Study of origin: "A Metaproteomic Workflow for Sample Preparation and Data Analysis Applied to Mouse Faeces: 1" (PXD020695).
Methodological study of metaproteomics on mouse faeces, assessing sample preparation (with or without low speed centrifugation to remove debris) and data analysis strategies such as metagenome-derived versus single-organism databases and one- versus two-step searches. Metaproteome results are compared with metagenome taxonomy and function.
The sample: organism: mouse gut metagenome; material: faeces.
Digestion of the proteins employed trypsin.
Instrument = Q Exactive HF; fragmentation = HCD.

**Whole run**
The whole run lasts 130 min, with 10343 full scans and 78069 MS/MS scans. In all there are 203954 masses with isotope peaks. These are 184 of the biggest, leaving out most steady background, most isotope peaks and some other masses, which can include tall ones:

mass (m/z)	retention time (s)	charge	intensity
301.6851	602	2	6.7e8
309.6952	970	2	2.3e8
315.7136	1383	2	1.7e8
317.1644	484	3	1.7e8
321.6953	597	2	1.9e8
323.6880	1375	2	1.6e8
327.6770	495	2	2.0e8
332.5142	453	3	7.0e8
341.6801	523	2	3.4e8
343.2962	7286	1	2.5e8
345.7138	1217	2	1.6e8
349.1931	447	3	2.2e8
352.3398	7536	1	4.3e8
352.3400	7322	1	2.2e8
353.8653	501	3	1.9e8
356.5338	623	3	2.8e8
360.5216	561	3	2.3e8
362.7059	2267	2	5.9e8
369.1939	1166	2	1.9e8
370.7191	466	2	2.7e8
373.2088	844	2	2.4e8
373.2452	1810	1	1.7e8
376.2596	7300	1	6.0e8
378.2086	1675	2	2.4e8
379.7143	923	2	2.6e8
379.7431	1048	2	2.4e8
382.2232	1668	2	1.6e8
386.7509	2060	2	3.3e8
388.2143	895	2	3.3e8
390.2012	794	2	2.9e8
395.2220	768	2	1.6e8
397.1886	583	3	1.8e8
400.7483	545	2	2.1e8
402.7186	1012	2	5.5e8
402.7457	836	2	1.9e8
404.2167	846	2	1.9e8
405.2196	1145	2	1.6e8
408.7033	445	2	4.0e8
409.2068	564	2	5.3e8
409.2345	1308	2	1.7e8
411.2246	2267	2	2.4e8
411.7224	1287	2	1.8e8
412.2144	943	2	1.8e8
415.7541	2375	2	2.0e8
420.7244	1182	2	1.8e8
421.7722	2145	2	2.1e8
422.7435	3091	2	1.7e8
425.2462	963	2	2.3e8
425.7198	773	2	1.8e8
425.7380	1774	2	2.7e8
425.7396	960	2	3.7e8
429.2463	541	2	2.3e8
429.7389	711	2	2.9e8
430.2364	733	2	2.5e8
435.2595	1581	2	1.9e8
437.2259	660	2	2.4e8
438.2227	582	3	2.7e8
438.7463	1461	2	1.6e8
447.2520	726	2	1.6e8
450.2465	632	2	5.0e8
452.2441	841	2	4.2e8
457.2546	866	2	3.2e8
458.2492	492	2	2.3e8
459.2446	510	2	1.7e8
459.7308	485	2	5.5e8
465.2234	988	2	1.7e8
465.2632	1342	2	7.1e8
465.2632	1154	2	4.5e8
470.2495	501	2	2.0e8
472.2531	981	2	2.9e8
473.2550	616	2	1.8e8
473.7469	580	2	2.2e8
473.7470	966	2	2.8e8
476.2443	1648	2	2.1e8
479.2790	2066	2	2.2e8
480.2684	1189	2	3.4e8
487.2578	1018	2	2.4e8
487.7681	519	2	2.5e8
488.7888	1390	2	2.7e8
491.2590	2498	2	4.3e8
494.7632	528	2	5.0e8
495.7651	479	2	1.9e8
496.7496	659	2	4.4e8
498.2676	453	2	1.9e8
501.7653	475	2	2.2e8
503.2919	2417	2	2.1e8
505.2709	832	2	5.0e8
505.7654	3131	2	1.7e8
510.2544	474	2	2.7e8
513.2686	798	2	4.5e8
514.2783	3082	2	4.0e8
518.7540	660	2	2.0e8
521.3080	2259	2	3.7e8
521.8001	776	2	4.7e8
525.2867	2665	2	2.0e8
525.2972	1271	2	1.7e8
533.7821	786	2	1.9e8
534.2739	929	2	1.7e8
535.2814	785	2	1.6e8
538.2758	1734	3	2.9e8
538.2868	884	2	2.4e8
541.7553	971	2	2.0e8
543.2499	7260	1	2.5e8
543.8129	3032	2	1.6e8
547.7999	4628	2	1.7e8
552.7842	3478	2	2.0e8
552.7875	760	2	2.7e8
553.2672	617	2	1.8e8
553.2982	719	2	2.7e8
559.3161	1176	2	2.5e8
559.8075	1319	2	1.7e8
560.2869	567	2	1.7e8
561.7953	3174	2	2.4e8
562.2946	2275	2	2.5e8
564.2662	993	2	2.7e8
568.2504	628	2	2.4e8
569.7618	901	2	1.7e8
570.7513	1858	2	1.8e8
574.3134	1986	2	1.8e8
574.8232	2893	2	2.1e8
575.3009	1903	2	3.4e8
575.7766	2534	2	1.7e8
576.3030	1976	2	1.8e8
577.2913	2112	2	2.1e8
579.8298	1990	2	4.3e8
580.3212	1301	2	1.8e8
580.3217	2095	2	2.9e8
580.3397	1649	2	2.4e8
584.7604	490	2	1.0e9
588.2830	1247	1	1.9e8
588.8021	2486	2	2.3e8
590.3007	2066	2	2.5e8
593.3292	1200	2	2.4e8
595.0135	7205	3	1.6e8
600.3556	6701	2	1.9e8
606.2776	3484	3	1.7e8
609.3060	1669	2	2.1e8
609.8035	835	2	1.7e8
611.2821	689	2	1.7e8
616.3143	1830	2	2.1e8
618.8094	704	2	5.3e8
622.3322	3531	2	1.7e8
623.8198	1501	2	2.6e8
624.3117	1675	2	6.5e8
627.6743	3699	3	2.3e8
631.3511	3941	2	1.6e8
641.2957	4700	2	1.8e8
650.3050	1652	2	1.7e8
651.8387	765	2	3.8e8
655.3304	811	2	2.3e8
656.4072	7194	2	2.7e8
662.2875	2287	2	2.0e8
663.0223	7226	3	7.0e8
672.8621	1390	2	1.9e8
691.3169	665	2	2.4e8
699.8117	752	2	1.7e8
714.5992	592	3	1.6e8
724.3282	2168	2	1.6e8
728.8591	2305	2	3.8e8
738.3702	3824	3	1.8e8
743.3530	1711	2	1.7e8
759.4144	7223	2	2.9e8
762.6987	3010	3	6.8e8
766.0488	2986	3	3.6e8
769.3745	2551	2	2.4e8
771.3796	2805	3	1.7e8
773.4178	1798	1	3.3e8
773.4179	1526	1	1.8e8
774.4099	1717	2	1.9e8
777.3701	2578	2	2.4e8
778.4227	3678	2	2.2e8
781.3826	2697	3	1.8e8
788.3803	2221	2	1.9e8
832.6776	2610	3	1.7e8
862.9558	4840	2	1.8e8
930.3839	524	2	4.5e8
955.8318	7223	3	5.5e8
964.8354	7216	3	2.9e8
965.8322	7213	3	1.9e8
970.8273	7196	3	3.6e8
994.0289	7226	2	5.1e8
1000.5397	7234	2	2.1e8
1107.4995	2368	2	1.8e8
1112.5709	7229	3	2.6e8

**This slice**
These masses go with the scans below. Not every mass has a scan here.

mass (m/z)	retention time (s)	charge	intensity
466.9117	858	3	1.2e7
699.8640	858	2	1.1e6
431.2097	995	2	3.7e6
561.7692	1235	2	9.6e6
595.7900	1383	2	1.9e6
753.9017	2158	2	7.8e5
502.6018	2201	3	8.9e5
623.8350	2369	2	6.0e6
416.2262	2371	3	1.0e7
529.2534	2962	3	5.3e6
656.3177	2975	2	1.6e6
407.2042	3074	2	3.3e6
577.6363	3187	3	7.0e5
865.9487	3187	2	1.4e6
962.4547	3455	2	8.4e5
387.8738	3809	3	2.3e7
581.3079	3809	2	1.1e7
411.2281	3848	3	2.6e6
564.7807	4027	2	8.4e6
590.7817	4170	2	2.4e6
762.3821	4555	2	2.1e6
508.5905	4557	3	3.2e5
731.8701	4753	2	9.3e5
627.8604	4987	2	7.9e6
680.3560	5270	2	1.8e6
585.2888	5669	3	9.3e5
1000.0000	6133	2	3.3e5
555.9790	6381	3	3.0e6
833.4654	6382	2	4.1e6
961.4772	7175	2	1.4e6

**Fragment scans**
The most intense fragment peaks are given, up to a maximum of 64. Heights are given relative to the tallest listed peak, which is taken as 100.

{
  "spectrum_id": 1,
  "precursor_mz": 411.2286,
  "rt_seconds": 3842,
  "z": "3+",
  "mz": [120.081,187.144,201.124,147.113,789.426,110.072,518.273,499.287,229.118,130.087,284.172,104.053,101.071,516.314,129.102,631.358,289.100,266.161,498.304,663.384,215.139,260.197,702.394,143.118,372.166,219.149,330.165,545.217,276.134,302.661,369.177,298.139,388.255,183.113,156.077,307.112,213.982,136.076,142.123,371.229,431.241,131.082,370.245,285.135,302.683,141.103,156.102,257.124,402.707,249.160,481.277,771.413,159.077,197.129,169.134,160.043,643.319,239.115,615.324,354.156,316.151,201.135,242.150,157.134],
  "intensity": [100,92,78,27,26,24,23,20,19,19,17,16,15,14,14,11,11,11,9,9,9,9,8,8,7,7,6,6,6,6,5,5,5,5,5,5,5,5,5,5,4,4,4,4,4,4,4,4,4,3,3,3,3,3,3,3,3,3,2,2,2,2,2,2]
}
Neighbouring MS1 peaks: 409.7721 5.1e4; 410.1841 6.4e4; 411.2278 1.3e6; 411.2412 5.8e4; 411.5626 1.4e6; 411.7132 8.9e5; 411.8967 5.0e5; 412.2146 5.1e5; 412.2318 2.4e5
Ion assignments:
m/z 110.072: imm. H
m/z 120.081: imm. F
m/z 129.102: y1-H2O
m/z 130.087: y1-NH3
m/z 131.082: int(SA-CO)
m/z 147.113: y1
m/z 159.077: int(SA)
m/z 183.113: int(IS-H2O)
m/z 187.144: a2
m/z 197.129: b2-H2O
m/z 201.124: int(IS)
m/z 215.139: b2
m/z 229.118: int(LD)
m/z 266.161: y2-H2O
m/z 284.172: y2
m/z 285.135: int(FH)
m/z 298.139: int(DIS-H2O)
m/z 316.151: int(DIS)
m/z 330.165: b3
m/z 354.156: int(SFH-H2O)
m/z 372.166: int(SFH)
m/z 431.241: y3
m/z 518.273: y4
m/z 631.358: y5
m/z 702.394: y6
m/z 771.413: y7-H2O
m/z 789.426: y7
Possible identities:
#1 TLDISAISFHK (confident)

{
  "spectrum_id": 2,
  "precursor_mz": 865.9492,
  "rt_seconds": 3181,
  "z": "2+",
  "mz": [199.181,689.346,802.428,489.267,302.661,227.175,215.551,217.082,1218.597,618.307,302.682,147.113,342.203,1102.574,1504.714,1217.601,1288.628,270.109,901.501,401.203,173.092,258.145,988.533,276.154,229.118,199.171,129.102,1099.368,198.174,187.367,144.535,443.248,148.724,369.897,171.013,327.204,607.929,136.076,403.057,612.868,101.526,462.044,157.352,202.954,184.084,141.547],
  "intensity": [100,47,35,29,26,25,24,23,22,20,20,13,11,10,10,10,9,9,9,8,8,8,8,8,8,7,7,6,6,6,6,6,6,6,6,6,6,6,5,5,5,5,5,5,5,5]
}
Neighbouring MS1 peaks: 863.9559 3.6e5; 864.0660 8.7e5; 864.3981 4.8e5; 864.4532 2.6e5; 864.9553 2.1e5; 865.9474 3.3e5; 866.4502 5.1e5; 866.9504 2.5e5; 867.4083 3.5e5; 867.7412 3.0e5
Ion assignments:
m/z 129.102: y1-H2O
m/z 147.113: y1
m/z 199.181: a2
m/z 217.082: int(DT)
m/z 227.175: b2
m/z 229.118: int(ID)
m/z 258.145: y2-H2O
m/z 276.154: y2
m/z 342.203: b3
m/z 443.248: b4
m/z 489.267: y5
m/z 618.307: y6
m/z 689.346: y7
m/z 802.428: y8
m/z 901.501: y9
m/z 1288.628: y13
m/z 1504.714: y15
Possible identities:
#1 LIDTSNDAVLAEGGVEK (confident)

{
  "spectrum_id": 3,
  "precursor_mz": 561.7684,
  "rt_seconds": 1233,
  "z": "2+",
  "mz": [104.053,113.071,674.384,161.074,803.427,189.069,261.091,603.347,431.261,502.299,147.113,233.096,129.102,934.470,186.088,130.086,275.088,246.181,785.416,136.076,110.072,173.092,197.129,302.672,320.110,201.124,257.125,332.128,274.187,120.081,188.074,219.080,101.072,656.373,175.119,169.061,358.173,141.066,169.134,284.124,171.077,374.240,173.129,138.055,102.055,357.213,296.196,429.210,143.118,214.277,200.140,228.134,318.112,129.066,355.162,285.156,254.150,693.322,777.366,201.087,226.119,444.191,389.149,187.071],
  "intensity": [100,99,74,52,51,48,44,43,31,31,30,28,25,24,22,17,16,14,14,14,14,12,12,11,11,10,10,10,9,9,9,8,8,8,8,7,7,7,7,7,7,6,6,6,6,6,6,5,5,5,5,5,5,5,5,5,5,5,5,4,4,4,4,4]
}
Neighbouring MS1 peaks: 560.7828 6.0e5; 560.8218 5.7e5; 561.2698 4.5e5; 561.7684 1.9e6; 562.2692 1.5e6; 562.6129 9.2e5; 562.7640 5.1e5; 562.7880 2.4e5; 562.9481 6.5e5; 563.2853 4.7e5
Ion assignments:
m/z 101.072: imm. Q
m/z 102.055: imm. E
m/z 104.053: imm. M
m/z 129.066: int(AG)
m/z 129.102: y1-H2O
m/z 130.086: y1-NH3
m/z 147.113: y1
m/z 161.074: a2
m/z 173.092: int(AT)
m/z 186.088: int(GQ)
m/z 189.069: b2
m/z 200.140: int(QV-CO)
m/z 201.087: int(EA)
m/z 228.134: int(QV)
m/z 233.096: int(ME-CO)
m/z 246.181: y2
m/z 257.125: int(AGQ)
m/z 261.091: int(ME)
m/z 285.156: int(GQV)
m/z 320.110: b3
m/z 332.128: int(MEA)
m/z 357.213: y3-NH3
m/z 358.173: int(TAGQ)
m/z 374.240: y3
m/z 431.261: y4
m/z 502.299: y5
m/z 603.347: y6
m/z 656.373: y7-H2O
m/z 674.384: y7
m/z 785.416: y8-H2O
m/z 803.427: y8
m/z 934.470: y9
Possible identities:
#1 GMMEATAGQVK (confident)

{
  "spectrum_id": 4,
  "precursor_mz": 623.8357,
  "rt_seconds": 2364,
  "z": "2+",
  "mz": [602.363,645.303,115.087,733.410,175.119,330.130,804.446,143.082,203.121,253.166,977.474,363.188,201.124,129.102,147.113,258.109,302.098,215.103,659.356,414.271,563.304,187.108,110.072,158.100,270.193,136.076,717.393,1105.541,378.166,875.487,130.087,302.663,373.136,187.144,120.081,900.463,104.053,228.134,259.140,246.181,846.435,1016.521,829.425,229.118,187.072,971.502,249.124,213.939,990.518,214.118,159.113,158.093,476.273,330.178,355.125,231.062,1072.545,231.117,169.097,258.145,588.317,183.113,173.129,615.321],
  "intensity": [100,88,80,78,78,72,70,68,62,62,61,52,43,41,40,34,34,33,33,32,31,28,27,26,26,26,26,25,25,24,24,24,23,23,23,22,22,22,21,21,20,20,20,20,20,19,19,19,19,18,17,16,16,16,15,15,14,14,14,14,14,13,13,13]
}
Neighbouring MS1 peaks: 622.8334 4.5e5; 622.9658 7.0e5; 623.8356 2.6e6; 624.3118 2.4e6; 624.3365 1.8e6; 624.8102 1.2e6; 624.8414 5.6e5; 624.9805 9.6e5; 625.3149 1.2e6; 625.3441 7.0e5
Ion assignments:
m/z 104.053: imm. M
m/z 158.093: y1-NH3
m/z 175.119: y1
m/z 253.166: b2-NH3
m/z 259.140: y2-NH3
m/z 270.193: b2
m/z 330.178: y3-NH3
m/z 602.363: y6
m/z 615.321: precursor-NH3++
m/z 645.303: b5
m/z 717.393: y7
m/z 829.425: b7
m/z 846.435: y8
m/z 900.463: b8
m/z 971.502: b9
m/z 977.474: y9
m/z 1072.545: b10
Possible identities:
#1 LRMEDALAATR (confident)
Likely also present: AADDAAGLSISEK/2 at m/z 624.31, with b2 143.082, y1 147.113, b3 258.109, y3 363.188, b4 373.136, y4 476.273, y5 563.304, y7 733.410, y8 804.446, y9 875.487, y10 990.518, y11 1105.541

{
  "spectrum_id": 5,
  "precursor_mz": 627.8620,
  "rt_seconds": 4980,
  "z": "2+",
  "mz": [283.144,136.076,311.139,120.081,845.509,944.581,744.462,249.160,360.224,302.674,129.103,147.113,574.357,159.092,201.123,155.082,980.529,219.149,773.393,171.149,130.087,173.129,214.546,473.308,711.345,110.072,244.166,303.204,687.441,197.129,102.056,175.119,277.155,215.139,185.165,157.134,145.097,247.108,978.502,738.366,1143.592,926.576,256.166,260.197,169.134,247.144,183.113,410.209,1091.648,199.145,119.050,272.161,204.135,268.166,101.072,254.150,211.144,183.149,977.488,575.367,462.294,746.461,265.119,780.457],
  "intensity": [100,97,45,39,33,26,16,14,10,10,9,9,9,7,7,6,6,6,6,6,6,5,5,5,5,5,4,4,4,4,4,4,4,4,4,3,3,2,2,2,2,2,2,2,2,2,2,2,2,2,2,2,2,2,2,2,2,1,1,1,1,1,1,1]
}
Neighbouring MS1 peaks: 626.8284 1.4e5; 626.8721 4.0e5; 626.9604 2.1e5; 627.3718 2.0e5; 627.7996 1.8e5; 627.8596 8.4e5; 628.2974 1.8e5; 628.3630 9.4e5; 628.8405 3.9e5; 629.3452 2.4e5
Ion assignments:
m/z 120.081: imm. F
m/z 129.103: y1-H2O
m/z 130.087: y1-NH3
m/z 136.076: imm. Y
m/z 147.113: y1
m/z 173.129: int(VT-CO)
m/z 183.113: int(VT-H2O)
m/z 197.129: int(LT-H2O)
m/z 201.123: int(VT)
m/z 215.139: int(LT)
m/z 219.149: int(FV-CO)
m/z 247.144: int(FV)
m/z 254.150: int(TGL-H2O)
m/z 272.161: int(TGL)
m/z 283.144: a2
m/z 303.204: y3
m/z 311.139: b2
m/z 360.224: y4
m/z 410.209: b3
m/z 473.308: y5
m/z 574.357: y6
m/z 687.441: y7
m/z 744.462: y8
m/z 845.509: y9
m/z 926.576: y10-H2O
m/z 944.581: y10
m/z 1091.648: y11
Possible identities:
#1 YFVTGLTIGGVK (tentative)
#2 YFVTGLTLGGVK (tentative)

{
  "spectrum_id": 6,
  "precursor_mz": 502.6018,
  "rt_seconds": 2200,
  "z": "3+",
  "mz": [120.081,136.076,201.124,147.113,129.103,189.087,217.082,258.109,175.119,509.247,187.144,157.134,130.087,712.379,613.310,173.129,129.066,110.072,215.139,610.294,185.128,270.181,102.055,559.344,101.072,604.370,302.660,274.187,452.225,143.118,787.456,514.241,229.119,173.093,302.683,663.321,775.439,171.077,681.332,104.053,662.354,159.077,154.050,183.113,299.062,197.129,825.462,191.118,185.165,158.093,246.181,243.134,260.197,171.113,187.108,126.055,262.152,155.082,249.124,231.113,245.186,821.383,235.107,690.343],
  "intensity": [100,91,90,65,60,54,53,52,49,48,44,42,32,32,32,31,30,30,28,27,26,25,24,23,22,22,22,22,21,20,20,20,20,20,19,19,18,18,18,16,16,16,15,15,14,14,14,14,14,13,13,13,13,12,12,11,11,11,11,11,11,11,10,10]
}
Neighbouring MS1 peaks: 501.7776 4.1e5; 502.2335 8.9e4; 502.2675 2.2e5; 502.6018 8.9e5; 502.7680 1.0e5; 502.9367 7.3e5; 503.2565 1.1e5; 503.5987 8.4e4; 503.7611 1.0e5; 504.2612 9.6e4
Ion assignments:
m/z 110.072: imm. H
m/z 136.076: imm. Y
m/z 158.093: y1-NH3
m/z 175.119: y1
m/z 235.107: b2
m/z 270.181: int(AVV)
m/z 452.225: y4
m/z 509.247: y5
m/z 514.241: b5
m/z 610.294: y6
m/z 613.310: b6
m/z 663.321: y7-H2O
m/z 681.332: y7
m/z 712.379: b7
m/z 825.462: b8
Possible identities:
#1 YAAHAVVLATGGYGR (confident)

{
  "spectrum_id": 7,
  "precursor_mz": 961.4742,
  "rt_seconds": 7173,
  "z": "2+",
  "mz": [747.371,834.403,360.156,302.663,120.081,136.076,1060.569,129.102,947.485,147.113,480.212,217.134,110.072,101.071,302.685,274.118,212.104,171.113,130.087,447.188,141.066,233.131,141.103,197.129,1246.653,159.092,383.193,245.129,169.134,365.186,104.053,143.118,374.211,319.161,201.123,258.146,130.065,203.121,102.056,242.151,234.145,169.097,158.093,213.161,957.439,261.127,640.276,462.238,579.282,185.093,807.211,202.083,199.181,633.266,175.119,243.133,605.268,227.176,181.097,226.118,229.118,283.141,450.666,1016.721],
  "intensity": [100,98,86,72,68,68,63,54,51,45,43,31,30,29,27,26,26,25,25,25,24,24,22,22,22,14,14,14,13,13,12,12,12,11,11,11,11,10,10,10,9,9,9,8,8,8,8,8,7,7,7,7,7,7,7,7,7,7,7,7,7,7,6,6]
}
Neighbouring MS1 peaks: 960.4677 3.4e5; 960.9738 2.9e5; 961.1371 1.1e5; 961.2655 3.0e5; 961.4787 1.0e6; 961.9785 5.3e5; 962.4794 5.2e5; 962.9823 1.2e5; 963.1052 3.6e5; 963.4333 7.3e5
Ion assignments:
m/z 104.053: imm. M
m/z 120.081: imm. F
m/z 129.102: y1-H2O
m/z 130.087: y1-NH3
m/z 141.066: b2-H2O
m/z 141.103: int(AP-CO)
m/z 143.118: int(AV-CO)
m/z 147.113: y1
m/z 159.092: imm. W
m/z 169.097: int(AP)
m/z 171.113: int(AV)
m/z 185.093: int(SP)
m/z 199.181: int(LL-CO)
m/z 201.123: int(LS)
m/z 212.104: b3-H2O
m/z 217.134: int(PF-CO)
m/z 227.176: int(LL)
m/z 234.145: y2
m/z 245.129: int(PF)
m/z 274.118: int(SW)
m/z 360.156: int(PFD)
m/z 365.186: y3
m/z 383.193: int(PAVD)
m/z 447.188: int(PFDS)
m/z 480.212: y4
m/z 579.282: y5
m/z 633.266: int(PFDSW)
m/z 747.371: y7
m/z 834.403: y8
m/z 947.485: y9
m/z 957.439: b9-H2O
m/z 1060.569: y10
m/z 1246.653: y11
Possible identities:
#1 GTAPFDSWLLSPAVDMSK (confident)

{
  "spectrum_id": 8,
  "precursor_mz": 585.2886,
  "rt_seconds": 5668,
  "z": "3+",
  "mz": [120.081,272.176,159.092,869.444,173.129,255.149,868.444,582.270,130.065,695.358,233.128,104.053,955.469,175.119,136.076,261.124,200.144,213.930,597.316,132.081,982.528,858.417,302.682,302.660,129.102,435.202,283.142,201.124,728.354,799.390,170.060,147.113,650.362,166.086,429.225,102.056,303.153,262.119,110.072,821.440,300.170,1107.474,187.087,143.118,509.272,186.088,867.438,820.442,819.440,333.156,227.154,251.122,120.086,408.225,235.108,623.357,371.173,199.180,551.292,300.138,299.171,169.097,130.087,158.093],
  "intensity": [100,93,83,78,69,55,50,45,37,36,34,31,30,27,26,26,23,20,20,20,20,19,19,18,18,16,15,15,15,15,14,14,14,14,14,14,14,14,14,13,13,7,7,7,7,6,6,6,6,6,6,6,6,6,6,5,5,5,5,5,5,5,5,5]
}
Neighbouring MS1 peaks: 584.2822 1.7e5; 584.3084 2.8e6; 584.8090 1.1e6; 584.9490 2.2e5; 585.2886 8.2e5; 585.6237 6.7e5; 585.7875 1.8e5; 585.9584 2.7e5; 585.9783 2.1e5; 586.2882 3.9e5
Ion assignments:
m/z 102.056: imm. E
m/z 104.053: imm. M
m/z 120.081: imm. F
m/z 136.076: imm. Y
m/z 158.093: b2++
m/z 159.092: imm. W
m/z 175.119: y1
m/z 283.142: int(NPA)
m/z 300.138: int(PAM)
m/z 371.173: int(PAMA)
m/z 429.225: b3
m/z 435.202: y3
m/z 582.270: y4
m/z 597.316: b5
m/z 695.358: y5
m/z 728.354: b6
m/z 799.390: b7
m/z 858.417: y6
m/z 955.469: y7
Possible identities:
#1 KWNPAMAPYIFMER (fairly confident)

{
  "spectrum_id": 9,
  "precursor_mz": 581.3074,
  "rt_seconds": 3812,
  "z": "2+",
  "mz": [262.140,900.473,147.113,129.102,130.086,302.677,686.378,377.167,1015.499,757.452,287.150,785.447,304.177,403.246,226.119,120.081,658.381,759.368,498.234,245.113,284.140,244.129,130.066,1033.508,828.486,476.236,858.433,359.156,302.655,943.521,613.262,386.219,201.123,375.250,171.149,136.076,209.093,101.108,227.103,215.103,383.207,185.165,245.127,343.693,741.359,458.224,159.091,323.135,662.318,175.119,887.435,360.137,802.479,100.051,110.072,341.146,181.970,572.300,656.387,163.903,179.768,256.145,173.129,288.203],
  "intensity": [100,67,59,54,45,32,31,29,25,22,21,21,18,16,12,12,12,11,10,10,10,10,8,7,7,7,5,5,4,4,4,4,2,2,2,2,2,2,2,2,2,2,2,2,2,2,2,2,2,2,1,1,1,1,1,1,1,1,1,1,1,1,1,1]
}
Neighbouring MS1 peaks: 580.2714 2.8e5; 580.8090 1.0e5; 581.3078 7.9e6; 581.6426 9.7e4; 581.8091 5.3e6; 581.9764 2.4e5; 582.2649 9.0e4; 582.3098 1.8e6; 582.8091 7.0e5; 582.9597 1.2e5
Ion assignments:
m/z 101.108: imm. K
m/z 120.081: imm. F
m/z 129.102: y1-H2O
m/z 130.086: y1-NH3
m/z 147.113: y1
m/z 159.091: imm. W
m/z 215.103: int(VD)
m/z 244.129: y2-H2O
m/z 245.113: y2-NH3
m/z 256.145: int(PW-CO)
m/z 262.140: y2
m/z 284.140: int(PW)
m/z 287.150: b2-NH3
m/z 304.177: b2
m/z 343.693: b5++
m/z 359.156: y3-H2O
m/z 360.137: y3-NH3
m/z 375.250: a3
m/z 377.167: y3
m/z 383.207: int(VPW)
m/z 386.219: b3-NH3
m/z 403.246: b3
m/z 458.224: y4-H2O
m/z 476.236: y4
m/z 498.234: int(PWVD)
m/z 572.300: precursor-H2O++
m/z 613.262: int(PWVDD)
m/z 658.381: a5
m/z 662.318: y5
m/z 686.378: b5
m/z 741.359: y6-H2O
m/z 757.452: a6
m/z 759.368: y6
m/z 785.447: b6
m/z 858.433: y7
m/z 900.473: b7
m/z 1015.499: b8
Possible identities:
#1 FRVPWVDDK (confident)

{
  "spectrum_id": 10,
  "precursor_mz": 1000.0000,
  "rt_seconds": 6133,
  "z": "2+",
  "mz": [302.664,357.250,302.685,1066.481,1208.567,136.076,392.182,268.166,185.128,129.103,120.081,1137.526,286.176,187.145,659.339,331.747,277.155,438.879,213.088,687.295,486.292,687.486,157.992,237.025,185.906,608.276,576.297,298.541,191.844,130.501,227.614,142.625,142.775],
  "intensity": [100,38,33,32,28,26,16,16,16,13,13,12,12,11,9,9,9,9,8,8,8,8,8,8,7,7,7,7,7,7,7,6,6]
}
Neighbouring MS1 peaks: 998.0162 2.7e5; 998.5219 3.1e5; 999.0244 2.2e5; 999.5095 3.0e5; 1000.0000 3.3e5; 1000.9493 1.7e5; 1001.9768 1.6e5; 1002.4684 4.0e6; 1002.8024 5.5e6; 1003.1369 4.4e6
Ion assignments:
m/z 129.103: y1-H2O
m/z 136.076: imm. Y
m/z 185.128: b2
m/z 268.166: b3-H2O
m/z 286.176: b3
m/z 357.250: y3
m/z 392.182: int(IDY)
m/z 486.292: y4
m/z 659.339: b6-H2O
m/z 1066.481: y9
m/z 1137.526: y10
m/z 1208.567: y11
Possible identities:
#1 LATIDYLAAGNDYMEPLK with an M+1 precursor (fairly confident)

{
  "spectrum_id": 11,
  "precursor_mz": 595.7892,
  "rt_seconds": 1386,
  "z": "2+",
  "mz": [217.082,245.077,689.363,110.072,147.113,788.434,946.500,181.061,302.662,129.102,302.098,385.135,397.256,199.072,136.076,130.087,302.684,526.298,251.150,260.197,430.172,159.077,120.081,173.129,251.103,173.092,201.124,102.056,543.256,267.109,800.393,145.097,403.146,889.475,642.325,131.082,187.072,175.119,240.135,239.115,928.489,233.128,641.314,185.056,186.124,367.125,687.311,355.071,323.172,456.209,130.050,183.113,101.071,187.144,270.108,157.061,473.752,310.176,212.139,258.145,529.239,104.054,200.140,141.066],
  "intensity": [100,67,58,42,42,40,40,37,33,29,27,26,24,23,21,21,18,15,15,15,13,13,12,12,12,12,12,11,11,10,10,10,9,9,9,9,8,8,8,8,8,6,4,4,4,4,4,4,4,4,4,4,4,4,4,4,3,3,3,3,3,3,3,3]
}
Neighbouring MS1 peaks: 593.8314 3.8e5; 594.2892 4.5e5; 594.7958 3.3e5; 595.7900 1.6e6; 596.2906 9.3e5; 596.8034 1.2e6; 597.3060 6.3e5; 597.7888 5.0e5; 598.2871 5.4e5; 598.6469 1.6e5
Ion assignments:
m/z 102.056: imm. E
m/z 110.072: imm. H
m/z 129.102: y1-H2O
m/z 130.087: y1-NH3
m/z 131.082: int(GT-CO)
m/z 136.076: imm. Y
m/z 141.066: int(GT-H2O)
m/z 147.113: y1
m/z 159.077: int(GT)
m/z 173.129: int(TV-CO)
m/z 183.113: int(TV-H2O)
m/z 187.072: int(EG)
m/z 201.124: int(TV)
m/z 217.082: a2
m/z 239.115: int(EH-CO)
m/z 240.135: int(GTV-H2O)
m/z 245.077: b2
m/z 251.150: int(HL)
m/z 258.145: int(GTV)
m/z 260.197: y2
m/z 267.109: int(EH)
m/z 302.098: b3
m/z 385.135: b4-H2O
m/z 397.256: y3
m/z 403.146: b4
m/z 430.172: int(YEH)
m/z 473.752: y8++
m/z 526.298: y4
m/z 529.239: int(VYEH)
m/z 543.256: int(YEHL)
m/z 689.363: y5
m/z 788.434: y6
m/z 889.475: y7
m/z 928.489: y8-H2O
m/z 946.500: y8
Possible identities:
#1 DEGTVYEHLK (confident)

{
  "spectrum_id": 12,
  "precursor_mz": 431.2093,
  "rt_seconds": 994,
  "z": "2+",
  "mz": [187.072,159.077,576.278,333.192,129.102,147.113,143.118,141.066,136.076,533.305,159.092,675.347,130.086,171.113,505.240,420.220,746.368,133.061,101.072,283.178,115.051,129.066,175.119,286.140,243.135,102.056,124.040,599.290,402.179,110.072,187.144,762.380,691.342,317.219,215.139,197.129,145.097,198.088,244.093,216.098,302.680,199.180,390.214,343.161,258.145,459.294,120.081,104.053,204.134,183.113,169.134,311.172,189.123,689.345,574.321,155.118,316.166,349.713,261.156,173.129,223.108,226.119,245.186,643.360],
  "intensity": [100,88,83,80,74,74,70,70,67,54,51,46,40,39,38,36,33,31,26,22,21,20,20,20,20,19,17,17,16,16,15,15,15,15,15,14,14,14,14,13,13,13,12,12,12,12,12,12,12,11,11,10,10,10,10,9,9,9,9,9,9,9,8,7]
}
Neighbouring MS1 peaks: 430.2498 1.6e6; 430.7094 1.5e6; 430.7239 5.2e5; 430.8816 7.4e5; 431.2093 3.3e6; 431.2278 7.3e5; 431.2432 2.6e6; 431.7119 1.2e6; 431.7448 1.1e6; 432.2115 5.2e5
Ion assignments:
m/z 102.056: a1
m/z 129.102: y1-H2O
m/z 130.086: y1-NH3
m/z 147.113: y1
m/z 159.077: a2
m/z 159.092: imm. W
m/z 187.072: b2
m/z 244.093: int(GEG)
m/z 258.145: a3
m/z 286.140: b3
m/z 316.166: y2-NH3
m/z 333.192: y2
m/z 343.161: b4
m/z 390.214: y3
m/z 576.278: y5
m/z 675.347: y6
Possible identities:
#1 EGVGEGWK (fairly confident)

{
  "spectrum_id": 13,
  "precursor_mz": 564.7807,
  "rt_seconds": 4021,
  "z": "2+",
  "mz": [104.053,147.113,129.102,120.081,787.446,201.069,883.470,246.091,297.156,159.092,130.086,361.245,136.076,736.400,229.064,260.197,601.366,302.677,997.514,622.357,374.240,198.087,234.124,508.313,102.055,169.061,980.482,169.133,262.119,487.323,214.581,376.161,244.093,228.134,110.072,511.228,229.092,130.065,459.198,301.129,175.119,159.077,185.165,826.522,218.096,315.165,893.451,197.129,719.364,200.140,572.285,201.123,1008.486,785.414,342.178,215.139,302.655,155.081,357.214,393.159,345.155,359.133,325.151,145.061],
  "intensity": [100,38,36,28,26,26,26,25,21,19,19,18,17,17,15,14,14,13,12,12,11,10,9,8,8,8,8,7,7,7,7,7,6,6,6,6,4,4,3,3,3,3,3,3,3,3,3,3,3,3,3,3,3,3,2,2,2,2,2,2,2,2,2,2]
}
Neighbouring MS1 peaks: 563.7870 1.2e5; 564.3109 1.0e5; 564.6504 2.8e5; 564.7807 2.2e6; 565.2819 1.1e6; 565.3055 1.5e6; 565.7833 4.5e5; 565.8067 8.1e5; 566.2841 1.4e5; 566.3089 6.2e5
Ion assignments:
m/z 104.053: imm. M
m/z 120.081: imm. F
m/z 129.102: y1-H2O
m/z 130.086: y1-NH3
m/z 147.113: y1
m/z 197.129: int(TI-H2O)
m/z 215.139: int(TI)
m/z 218.096: a2
m/z 229.064: b2-NH3
m/z 229.092: int(NN)
m/z 234.124: int(NF-CO)
m/z 246.091: b2
m/z 260.197: y2
m/z 262.119: int(NF)
m/z 302.677: y5-H2O++
m/z 361.245: y3
m/z 376.161: int(NFN)
m/z 393.159: b3
m/z 508.313: y4
m/z 622.357: y5
m/z 736.400: y6
m/z 883.470: y7
m/z 980.482: y8-NH3
m/z 997.514: y8
Possible identities:
#1 MNFNNFTIK (confident)

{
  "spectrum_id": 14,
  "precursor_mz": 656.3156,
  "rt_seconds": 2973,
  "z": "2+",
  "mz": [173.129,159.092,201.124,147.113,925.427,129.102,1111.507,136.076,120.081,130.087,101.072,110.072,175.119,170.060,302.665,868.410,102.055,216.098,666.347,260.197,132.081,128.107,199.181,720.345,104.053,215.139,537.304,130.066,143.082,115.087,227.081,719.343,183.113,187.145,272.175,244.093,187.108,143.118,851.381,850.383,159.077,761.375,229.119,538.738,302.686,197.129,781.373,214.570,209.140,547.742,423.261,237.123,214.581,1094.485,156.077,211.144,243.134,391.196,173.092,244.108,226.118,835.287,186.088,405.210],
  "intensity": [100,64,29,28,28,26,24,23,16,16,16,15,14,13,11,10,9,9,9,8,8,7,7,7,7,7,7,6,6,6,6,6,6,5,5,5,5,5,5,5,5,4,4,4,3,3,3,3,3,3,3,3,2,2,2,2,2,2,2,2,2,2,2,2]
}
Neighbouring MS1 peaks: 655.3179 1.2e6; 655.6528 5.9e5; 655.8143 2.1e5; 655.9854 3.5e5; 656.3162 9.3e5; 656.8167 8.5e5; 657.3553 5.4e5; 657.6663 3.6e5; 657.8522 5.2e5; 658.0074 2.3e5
Ion assignments:
m/z 102.055: imm. E
m/z 129.102: y1-H2O
m/z 130.087: y1-NH3
m/z 136.076: imm. Y
m/z 147.113: y1
m/z 159.092: imm. W
m/z 173.129: a2
m/z 183.113: b2-H2O
m/z 201.124: b2
m/z 216.098: int(EN-CO)
m/z 244.093: int(EN)
m/z 244.108: int(WG)
m/z 260.197: y2
m/z 391.196: int(NYI)
m/z 423.261: y3
m/z 537.304: y4
m/z 547.742: y9-NH3++
m/z 666.347: y5
m/z 781.373: y6
m/z 851.381: y7-NH3
m/z 868.410: y7
m/z 925.427: y8
m/z 1094.485: y9-NH3
m/z 1111.507: y9
Possible identities:
#1 TVWGSDENYIK (confident)

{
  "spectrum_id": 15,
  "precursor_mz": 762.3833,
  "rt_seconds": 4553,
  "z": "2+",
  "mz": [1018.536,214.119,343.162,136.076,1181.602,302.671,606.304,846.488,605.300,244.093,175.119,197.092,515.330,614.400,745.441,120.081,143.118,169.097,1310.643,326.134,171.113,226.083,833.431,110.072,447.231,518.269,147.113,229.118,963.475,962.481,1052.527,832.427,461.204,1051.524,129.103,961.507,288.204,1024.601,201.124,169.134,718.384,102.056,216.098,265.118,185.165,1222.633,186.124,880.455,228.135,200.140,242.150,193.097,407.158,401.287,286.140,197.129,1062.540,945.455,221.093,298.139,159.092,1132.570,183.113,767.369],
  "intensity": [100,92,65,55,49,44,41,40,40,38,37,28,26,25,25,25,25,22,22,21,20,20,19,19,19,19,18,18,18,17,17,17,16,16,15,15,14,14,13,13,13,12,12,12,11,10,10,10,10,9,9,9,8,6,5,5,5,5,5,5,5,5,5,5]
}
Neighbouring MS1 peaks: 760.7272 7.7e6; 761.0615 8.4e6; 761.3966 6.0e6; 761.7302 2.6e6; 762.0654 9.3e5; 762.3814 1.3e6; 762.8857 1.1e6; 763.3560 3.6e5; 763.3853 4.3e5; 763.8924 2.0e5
Ion assignments:
m/z 102.056: imm. E
m/z 136.076: imm. Y
m/z 175.119: y1
m/z 186.124: a2
m/z 193.097: int(YG-CO)
m/z 197.092: b2-NH3
m/z 200.140: int(NL-CO)
m/z 214.119: b2
m/z 216.098: int(NE-CO)
m/z 221.093: int(YG)
m/z 226.083: int(NE-H2O)
m/z 228.135: int(NL)
m/z 244.093: int(NE)
m/z 288.204: y2
m/z 326.134: b3-NH3
m/z 343.162: b3
m/z 401.287: y3
m/z 407.158: int(NEY)
m/z 515.330: y4
m/z 614.400: y5
m/z 745.441: y6
m/z 846.488: y7
m/z 961.507: y8
m/z 1018.536: y9
m/z 1181.602: y10
m/z 1310.643: y11
Possible identities:
#1 VNEYGDTMVNLIR (confident)

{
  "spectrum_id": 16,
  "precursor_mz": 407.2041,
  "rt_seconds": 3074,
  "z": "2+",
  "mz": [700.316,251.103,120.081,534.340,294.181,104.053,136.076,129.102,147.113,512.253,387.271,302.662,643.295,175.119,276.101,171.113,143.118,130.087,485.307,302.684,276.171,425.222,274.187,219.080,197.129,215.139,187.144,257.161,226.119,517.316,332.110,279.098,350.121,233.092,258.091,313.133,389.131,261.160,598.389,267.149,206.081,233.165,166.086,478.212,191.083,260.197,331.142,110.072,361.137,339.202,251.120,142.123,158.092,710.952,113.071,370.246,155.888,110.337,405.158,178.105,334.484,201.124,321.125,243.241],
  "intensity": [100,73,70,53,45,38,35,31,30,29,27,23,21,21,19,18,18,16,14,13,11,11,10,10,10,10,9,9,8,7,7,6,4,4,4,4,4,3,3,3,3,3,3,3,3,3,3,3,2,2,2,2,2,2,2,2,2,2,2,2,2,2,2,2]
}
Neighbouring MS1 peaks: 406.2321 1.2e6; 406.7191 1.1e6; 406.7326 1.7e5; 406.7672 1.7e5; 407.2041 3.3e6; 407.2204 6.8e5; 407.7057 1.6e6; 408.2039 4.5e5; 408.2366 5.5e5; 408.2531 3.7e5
Ion assignments:
m/z 104.053: imm. M
m/z 120.081: imm. F
m/z 129.102: y1-H2O
m/z 130.087: y1-NH3
m/z 143.118: a2
m/z 147.113: y1
m/z 171.113: b2
m/z 191.083: int(MS-CO)
m/z 219.080: int(MS)
m/z 258.091: int(GMS-H2O)
m/z 276.101: int(GMS)
m/z 276.171: y2-H2O
m/z 294.181: y2
m/z 332.110: int(MSM-H2O)
m/z 350.121: int(MSM)
m/z 425.222: y3
m/z 512.253: y4
m/z 643.295: y5
m/z 700.316: y6
Possible identities:
#1 LGMSMFK (confident)

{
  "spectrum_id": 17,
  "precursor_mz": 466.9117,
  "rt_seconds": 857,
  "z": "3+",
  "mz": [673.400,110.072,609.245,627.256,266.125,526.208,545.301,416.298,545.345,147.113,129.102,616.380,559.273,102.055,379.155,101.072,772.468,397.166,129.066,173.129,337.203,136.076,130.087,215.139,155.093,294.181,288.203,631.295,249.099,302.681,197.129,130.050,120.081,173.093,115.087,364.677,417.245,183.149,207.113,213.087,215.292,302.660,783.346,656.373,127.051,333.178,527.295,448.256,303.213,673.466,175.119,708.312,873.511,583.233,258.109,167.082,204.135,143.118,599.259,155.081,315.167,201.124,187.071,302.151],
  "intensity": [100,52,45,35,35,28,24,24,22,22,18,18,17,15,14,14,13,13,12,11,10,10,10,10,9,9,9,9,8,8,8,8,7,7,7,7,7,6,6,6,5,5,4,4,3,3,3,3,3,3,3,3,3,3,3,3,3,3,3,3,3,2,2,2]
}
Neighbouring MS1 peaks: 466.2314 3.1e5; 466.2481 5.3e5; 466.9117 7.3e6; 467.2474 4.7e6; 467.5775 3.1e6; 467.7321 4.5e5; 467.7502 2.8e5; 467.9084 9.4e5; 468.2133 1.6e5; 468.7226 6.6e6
Ion assignments:
m/z 101.072: imm. Q
m/z 102.055: imm. E
m/z 110.072: imm. H
m/z 129.066: int(GA)
m/z 129.102: y1-H2O
m/z 130.087: y1-NH3
m/z 147.113: y1
m/z 173.129: int(TV-CO)
m/z 201.124: int(TV)
m/z 249.099: b2-NH3
m/z 258.109: int(GAE)
m/z 266.125: b2
m/z 303.213: y2
m/z 337.203: y6++
m/z 379.155: b3-H2O
m/z 397.166: b3
m/z 416.298: y3
m/z 526.208: b4
m/z 545.345: y4
m/z 599.259: a5
m/z 609.245: b5-H2O
m/z 616.380: y5
m/z 627.256: b5
m/z 656.373: y6-NH3
m/z 673.400: y6
m/z 708.312: b6-H2O
m/z 772.468: y7
m/z 783.346: b7
m/z 873.511: y8
Possible identities:
#1 HQMETVGAELRK (confident)

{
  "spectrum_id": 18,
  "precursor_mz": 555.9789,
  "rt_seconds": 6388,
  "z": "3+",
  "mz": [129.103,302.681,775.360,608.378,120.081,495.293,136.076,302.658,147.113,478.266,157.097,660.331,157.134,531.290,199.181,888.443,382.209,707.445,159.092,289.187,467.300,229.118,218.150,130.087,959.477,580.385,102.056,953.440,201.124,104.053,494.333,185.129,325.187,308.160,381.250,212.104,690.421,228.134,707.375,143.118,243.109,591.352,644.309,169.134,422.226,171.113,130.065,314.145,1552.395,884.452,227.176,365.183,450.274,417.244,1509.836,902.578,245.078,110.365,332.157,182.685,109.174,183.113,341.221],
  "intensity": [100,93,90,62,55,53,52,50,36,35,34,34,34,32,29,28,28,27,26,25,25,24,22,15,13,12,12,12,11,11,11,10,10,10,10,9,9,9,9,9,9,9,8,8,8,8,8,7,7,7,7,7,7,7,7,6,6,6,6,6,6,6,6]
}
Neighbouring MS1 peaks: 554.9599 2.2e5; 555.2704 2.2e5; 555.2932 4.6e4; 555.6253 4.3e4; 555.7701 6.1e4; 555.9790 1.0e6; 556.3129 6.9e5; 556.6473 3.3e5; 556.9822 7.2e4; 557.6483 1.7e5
Ion assignments:
m/z 102.056: imm. E
m/z 129.103: y1-H2O
m/z 130.087: y1-NH3
m/z 143.118: int(LG-CO)
m/z 147.113: y1
m/z 157.134: int(AL-CO)
m/z 171.113: int(LG)
m/z 185.129: int(AL)
m/z 199.181: int(LI-CO)
m/z 201.124: y2-NH3
m/z 212.104: b2
m/z 218.150: y2
m/z 227.176: int(LI)
m/z 229.118: int(LD)
m/z 243.109: int(NQ)
m/z 245.078: int(DE)
m/z 289.187: y3
m/z 308.160: b3-NH3
m/z 314.145: int(NQA)
m/z 325.187: b3
m/z 365.183: b4-NH3
m/z 381.250: int(PLGL)
m/z 382.209: b4
m/z 417.244: y4
m/z 467.300: a5
m/z 478.266: b5-NH3
m/z 494.333: int(PLGLI)
m/z 495.293: b5
m/z 531.290: y5
m/z 580.385: a6
m/z 591.352: b6-NH3
m/z 608.378: b6
m/z 660.331: y6
m/z 690.421: b7-NH3
m/z 707.445: b7
m/z 775.360: y7
m/z 888.443: y8
m/z 959.477: y9
Possible identities:
#1 NPLGLIVALDENQAAK (confident)

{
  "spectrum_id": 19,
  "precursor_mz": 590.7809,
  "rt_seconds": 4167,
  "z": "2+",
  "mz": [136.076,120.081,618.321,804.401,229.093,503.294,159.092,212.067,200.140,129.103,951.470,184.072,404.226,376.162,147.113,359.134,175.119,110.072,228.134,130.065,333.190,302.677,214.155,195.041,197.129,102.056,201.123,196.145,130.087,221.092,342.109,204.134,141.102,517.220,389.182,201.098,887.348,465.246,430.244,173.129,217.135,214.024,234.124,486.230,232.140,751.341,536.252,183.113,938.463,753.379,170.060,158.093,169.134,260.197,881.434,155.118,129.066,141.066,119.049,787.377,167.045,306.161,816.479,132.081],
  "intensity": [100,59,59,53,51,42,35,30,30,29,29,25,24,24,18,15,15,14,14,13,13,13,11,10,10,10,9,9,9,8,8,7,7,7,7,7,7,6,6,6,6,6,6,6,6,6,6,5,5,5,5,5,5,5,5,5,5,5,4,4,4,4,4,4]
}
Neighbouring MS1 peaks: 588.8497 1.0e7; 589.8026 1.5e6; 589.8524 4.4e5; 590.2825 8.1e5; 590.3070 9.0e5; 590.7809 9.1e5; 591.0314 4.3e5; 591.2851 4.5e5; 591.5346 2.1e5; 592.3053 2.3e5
Ion assignments:
m/z 120.081: imm. F
m/z 158.093: y1-NH3
m/z 159.092: imm. W
m/z 175.119: y1
m/z 201.098: a2
m/z 212.067: b2-NH3
m/z 229.093: b2
m/z 232.140: y2
m/z 333.190: y3
m/z 359.134: b3-NH3
m/z 376.162: b3
m/z 404.226: y4
m/z 503.294: y5
m/z 618.321: y6
m/z 787.377: y7-NH3
m/z 804.401: y7
m/z 951.470: y8
Possible identities:
#1 NNFWDVATGR with an M+1 precursor (confident)

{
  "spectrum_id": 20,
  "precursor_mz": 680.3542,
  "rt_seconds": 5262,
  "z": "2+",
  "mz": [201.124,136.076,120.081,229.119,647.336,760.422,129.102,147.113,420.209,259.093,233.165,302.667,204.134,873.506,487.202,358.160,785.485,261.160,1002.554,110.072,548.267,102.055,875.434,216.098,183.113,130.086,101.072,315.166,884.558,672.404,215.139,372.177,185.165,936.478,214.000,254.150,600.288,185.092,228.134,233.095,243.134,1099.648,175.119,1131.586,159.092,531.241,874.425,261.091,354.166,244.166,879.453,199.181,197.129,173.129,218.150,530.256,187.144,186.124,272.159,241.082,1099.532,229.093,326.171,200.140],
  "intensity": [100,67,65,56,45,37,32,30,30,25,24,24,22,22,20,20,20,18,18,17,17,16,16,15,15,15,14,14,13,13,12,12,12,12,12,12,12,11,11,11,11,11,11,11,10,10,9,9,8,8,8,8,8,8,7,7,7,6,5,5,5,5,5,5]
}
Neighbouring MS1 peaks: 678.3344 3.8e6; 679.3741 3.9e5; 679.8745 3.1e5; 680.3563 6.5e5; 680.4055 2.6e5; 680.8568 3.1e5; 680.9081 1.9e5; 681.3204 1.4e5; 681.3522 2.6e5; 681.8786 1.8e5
Ion assignments:
m/z 101.072: imm. Q
m/z 102.055: imm. E
m/z 129.102: y1-H2O
m/z 130.086: y1-NH3
m/z 147.113: y1
m/z 186.124: y2-H2O
m/z 200.140: int(VQ-CO)
m/z 201.124: a2
m/z 204.134: y2
m/z 215.139: int(LE-CO)
m/z 216.098: int(QS)
m/z 228.134: int(VQ)
m/z 229.119: b2
m/z 241.082: int(EE-H2O)
m/z 243.134: int(LE)
m/z 259.093: int(EE)
m/z 315.166: y3-H2O
m/z 354.166: int(LEE-H2O)
m/z 358.160: b3
m/z 372.177: int(LEE)
m/z 420.209: y4
m/z 487.202: b4
m/z 530.256: y5-H2O
m/z 531.241: y5-NH3
m/z 548.267: y5
m/z 600.288: b5
m/z 647.336: y6
m/z 760.422: y7
m/z 873.506: y8
m/z 1002.554: y9
m/z 1131.586: y10
Possible identities:
#1 DLEELLVQSEGK (confident)

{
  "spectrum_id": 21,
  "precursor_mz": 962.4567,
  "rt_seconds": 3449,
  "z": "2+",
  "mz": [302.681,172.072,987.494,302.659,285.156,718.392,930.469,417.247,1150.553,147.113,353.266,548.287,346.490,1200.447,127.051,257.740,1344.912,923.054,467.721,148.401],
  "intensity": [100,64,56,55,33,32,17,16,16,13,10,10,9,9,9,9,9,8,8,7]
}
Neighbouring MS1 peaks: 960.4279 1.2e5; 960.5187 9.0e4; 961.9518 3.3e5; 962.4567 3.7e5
Ion assignments:
m/z 147.113: y1
m/z 172.072: b2
m/z 285.156: b3
m/z 417.247: y4
m/z 548.287: y5
m/z 718.392: y7
m/z 930.469: y9
m/z 987.494: y10
m/z 1150.553: y11
Possible identities:
#1 GNIESGNTYGPDGLMGNVK with an M+1 precursor (confident)

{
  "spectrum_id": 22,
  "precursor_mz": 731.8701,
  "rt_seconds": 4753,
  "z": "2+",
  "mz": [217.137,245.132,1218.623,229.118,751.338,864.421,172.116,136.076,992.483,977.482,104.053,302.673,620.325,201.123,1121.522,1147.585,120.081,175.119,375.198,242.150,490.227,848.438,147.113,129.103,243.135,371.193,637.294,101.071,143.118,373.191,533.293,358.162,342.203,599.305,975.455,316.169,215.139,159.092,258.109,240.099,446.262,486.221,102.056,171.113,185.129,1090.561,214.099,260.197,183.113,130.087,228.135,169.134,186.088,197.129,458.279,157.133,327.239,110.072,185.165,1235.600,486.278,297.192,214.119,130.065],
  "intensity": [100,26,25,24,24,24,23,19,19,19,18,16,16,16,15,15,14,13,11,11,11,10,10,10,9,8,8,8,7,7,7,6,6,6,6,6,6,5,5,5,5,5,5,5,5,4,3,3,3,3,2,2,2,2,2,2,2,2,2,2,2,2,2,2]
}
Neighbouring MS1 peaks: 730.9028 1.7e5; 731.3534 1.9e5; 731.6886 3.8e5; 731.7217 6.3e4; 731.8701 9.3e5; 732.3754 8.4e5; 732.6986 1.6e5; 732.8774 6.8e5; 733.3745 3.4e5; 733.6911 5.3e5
Ion assignments:
m/z 101.071: imm. Q
m/z 102.056: imm. E
m/z 120.081: imm. F
m/z 175.119: y1
m/z 201.123: a2
m/z 229.118: b2
m/z 342.203: b3
m/z 358.162: int(DIE)
m/z 371.193: int(IEQ)
m/z 375.198: y3
m/z 486.221: int(DIEQ)
m/z 490.227: y4
m/z 599.305: b5
m/z 637.294: y5
m/z 751.338: y6
m/z 864.421: y7
m/z 975.455: y8-NH3
m/z 992.483: y8
m/z 1121.522: y9
Possible identities:
#1 IDIEQLNFDAER (fairly confident)

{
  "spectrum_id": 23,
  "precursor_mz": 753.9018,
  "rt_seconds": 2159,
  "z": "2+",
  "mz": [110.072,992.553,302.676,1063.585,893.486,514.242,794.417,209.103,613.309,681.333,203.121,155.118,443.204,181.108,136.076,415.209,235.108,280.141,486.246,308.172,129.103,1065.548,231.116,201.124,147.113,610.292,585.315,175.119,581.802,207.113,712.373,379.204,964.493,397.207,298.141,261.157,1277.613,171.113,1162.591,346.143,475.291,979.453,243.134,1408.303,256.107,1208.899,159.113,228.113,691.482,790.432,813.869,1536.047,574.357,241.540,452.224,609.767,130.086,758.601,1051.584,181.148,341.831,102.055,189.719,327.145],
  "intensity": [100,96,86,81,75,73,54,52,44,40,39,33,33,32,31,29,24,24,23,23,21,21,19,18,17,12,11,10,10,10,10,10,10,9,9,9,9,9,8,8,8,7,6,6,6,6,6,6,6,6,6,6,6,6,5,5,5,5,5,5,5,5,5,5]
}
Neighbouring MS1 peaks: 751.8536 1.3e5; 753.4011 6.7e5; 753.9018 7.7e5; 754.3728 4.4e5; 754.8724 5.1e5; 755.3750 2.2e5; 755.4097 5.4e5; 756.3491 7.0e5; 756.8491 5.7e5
Ion assignments:
m/z 110.072: imm. H
m/z 136.076: imm. Y
m/z 171.113: int(AV)
m/z 175.119: y1
m/z 181.108: int(AH-CO)
m/z 207.113: a2
m/z 209.103: int(AH)
m/z 235.108: b2
m/z 280.141: int(AAH)
m/z 308.172: int(HAV)
m/z 415.209: a4
m/z 443.204: b4
m/z 452.224: y4
m/z 486.246: a5
m/z 514.242: b5
m/z 585.315: a6
m/z 610.292: y6
m/z 613.309: b6
m/z 681.333: y7
m/z 712.373: b7
m/z 794.417: y8
m/z 893.486: y9
m/z 992.553: y10
m/z 1063.585: y11
Possible identities:
#1 YAAHAVVLATGGYGR with an M+1 precursor (confident)

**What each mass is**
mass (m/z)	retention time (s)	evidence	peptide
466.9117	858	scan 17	HQMETVGAELRK
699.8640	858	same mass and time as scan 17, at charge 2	HQMETVGAELRK
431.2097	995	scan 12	EGVGEGWK
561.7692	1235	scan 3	GMMEATAGQVK
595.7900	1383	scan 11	DEGTVYEHLK
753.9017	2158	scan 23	YAAHAVVLATGGYGR with an M+1 precursor
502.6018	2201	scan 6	YAAHAVVLATGGYGR
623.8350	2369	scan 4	LRMEDALAATR
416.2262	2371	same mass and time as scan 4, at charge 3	LRMEDALAATR
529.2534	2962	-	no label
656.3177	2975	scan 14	TVWGSDENYIK
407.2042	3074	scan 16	LGMSMFK
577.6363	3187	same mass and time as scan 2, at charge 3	LIDTSNDAVLAEGGVEK
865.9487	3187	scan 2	LIDTSNDAVLAEGGVEK
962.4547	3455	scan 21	GNIESGNTYGPDGLMGNVK with an M+1 precursor
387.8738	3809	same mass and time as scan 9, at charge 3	FRVPWVDDK
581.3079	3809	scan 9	FRVPWVDDK
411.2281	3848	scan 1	TLDISAISFHK
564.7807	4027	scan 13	MNFNNFTIK
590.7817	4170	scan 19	NNFWDVATGR with an M+1 precursor
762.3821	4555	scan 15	VNEYGDTMVNLIR
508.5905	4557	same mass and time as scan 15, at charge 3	VNEYGDTMVNLIR
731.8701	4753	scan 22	IDIEQLNFDAER
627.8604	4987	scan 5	YFVTGLTIGGVK (I or L uncertain)
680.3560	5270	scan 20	DLEELLVQSEGK
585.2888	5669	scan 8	KWNPAMAPYIFMER
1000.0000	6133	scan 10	LATIDYLAAGNDYMEPLK with an M+1 precursor
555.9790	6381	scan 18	NPLGLIVALDENQAAK
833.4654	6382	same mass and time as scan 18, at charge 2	NPLGLIVALDENQAAK
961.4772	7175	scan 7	GTAPFDSWLLSPAVDMSK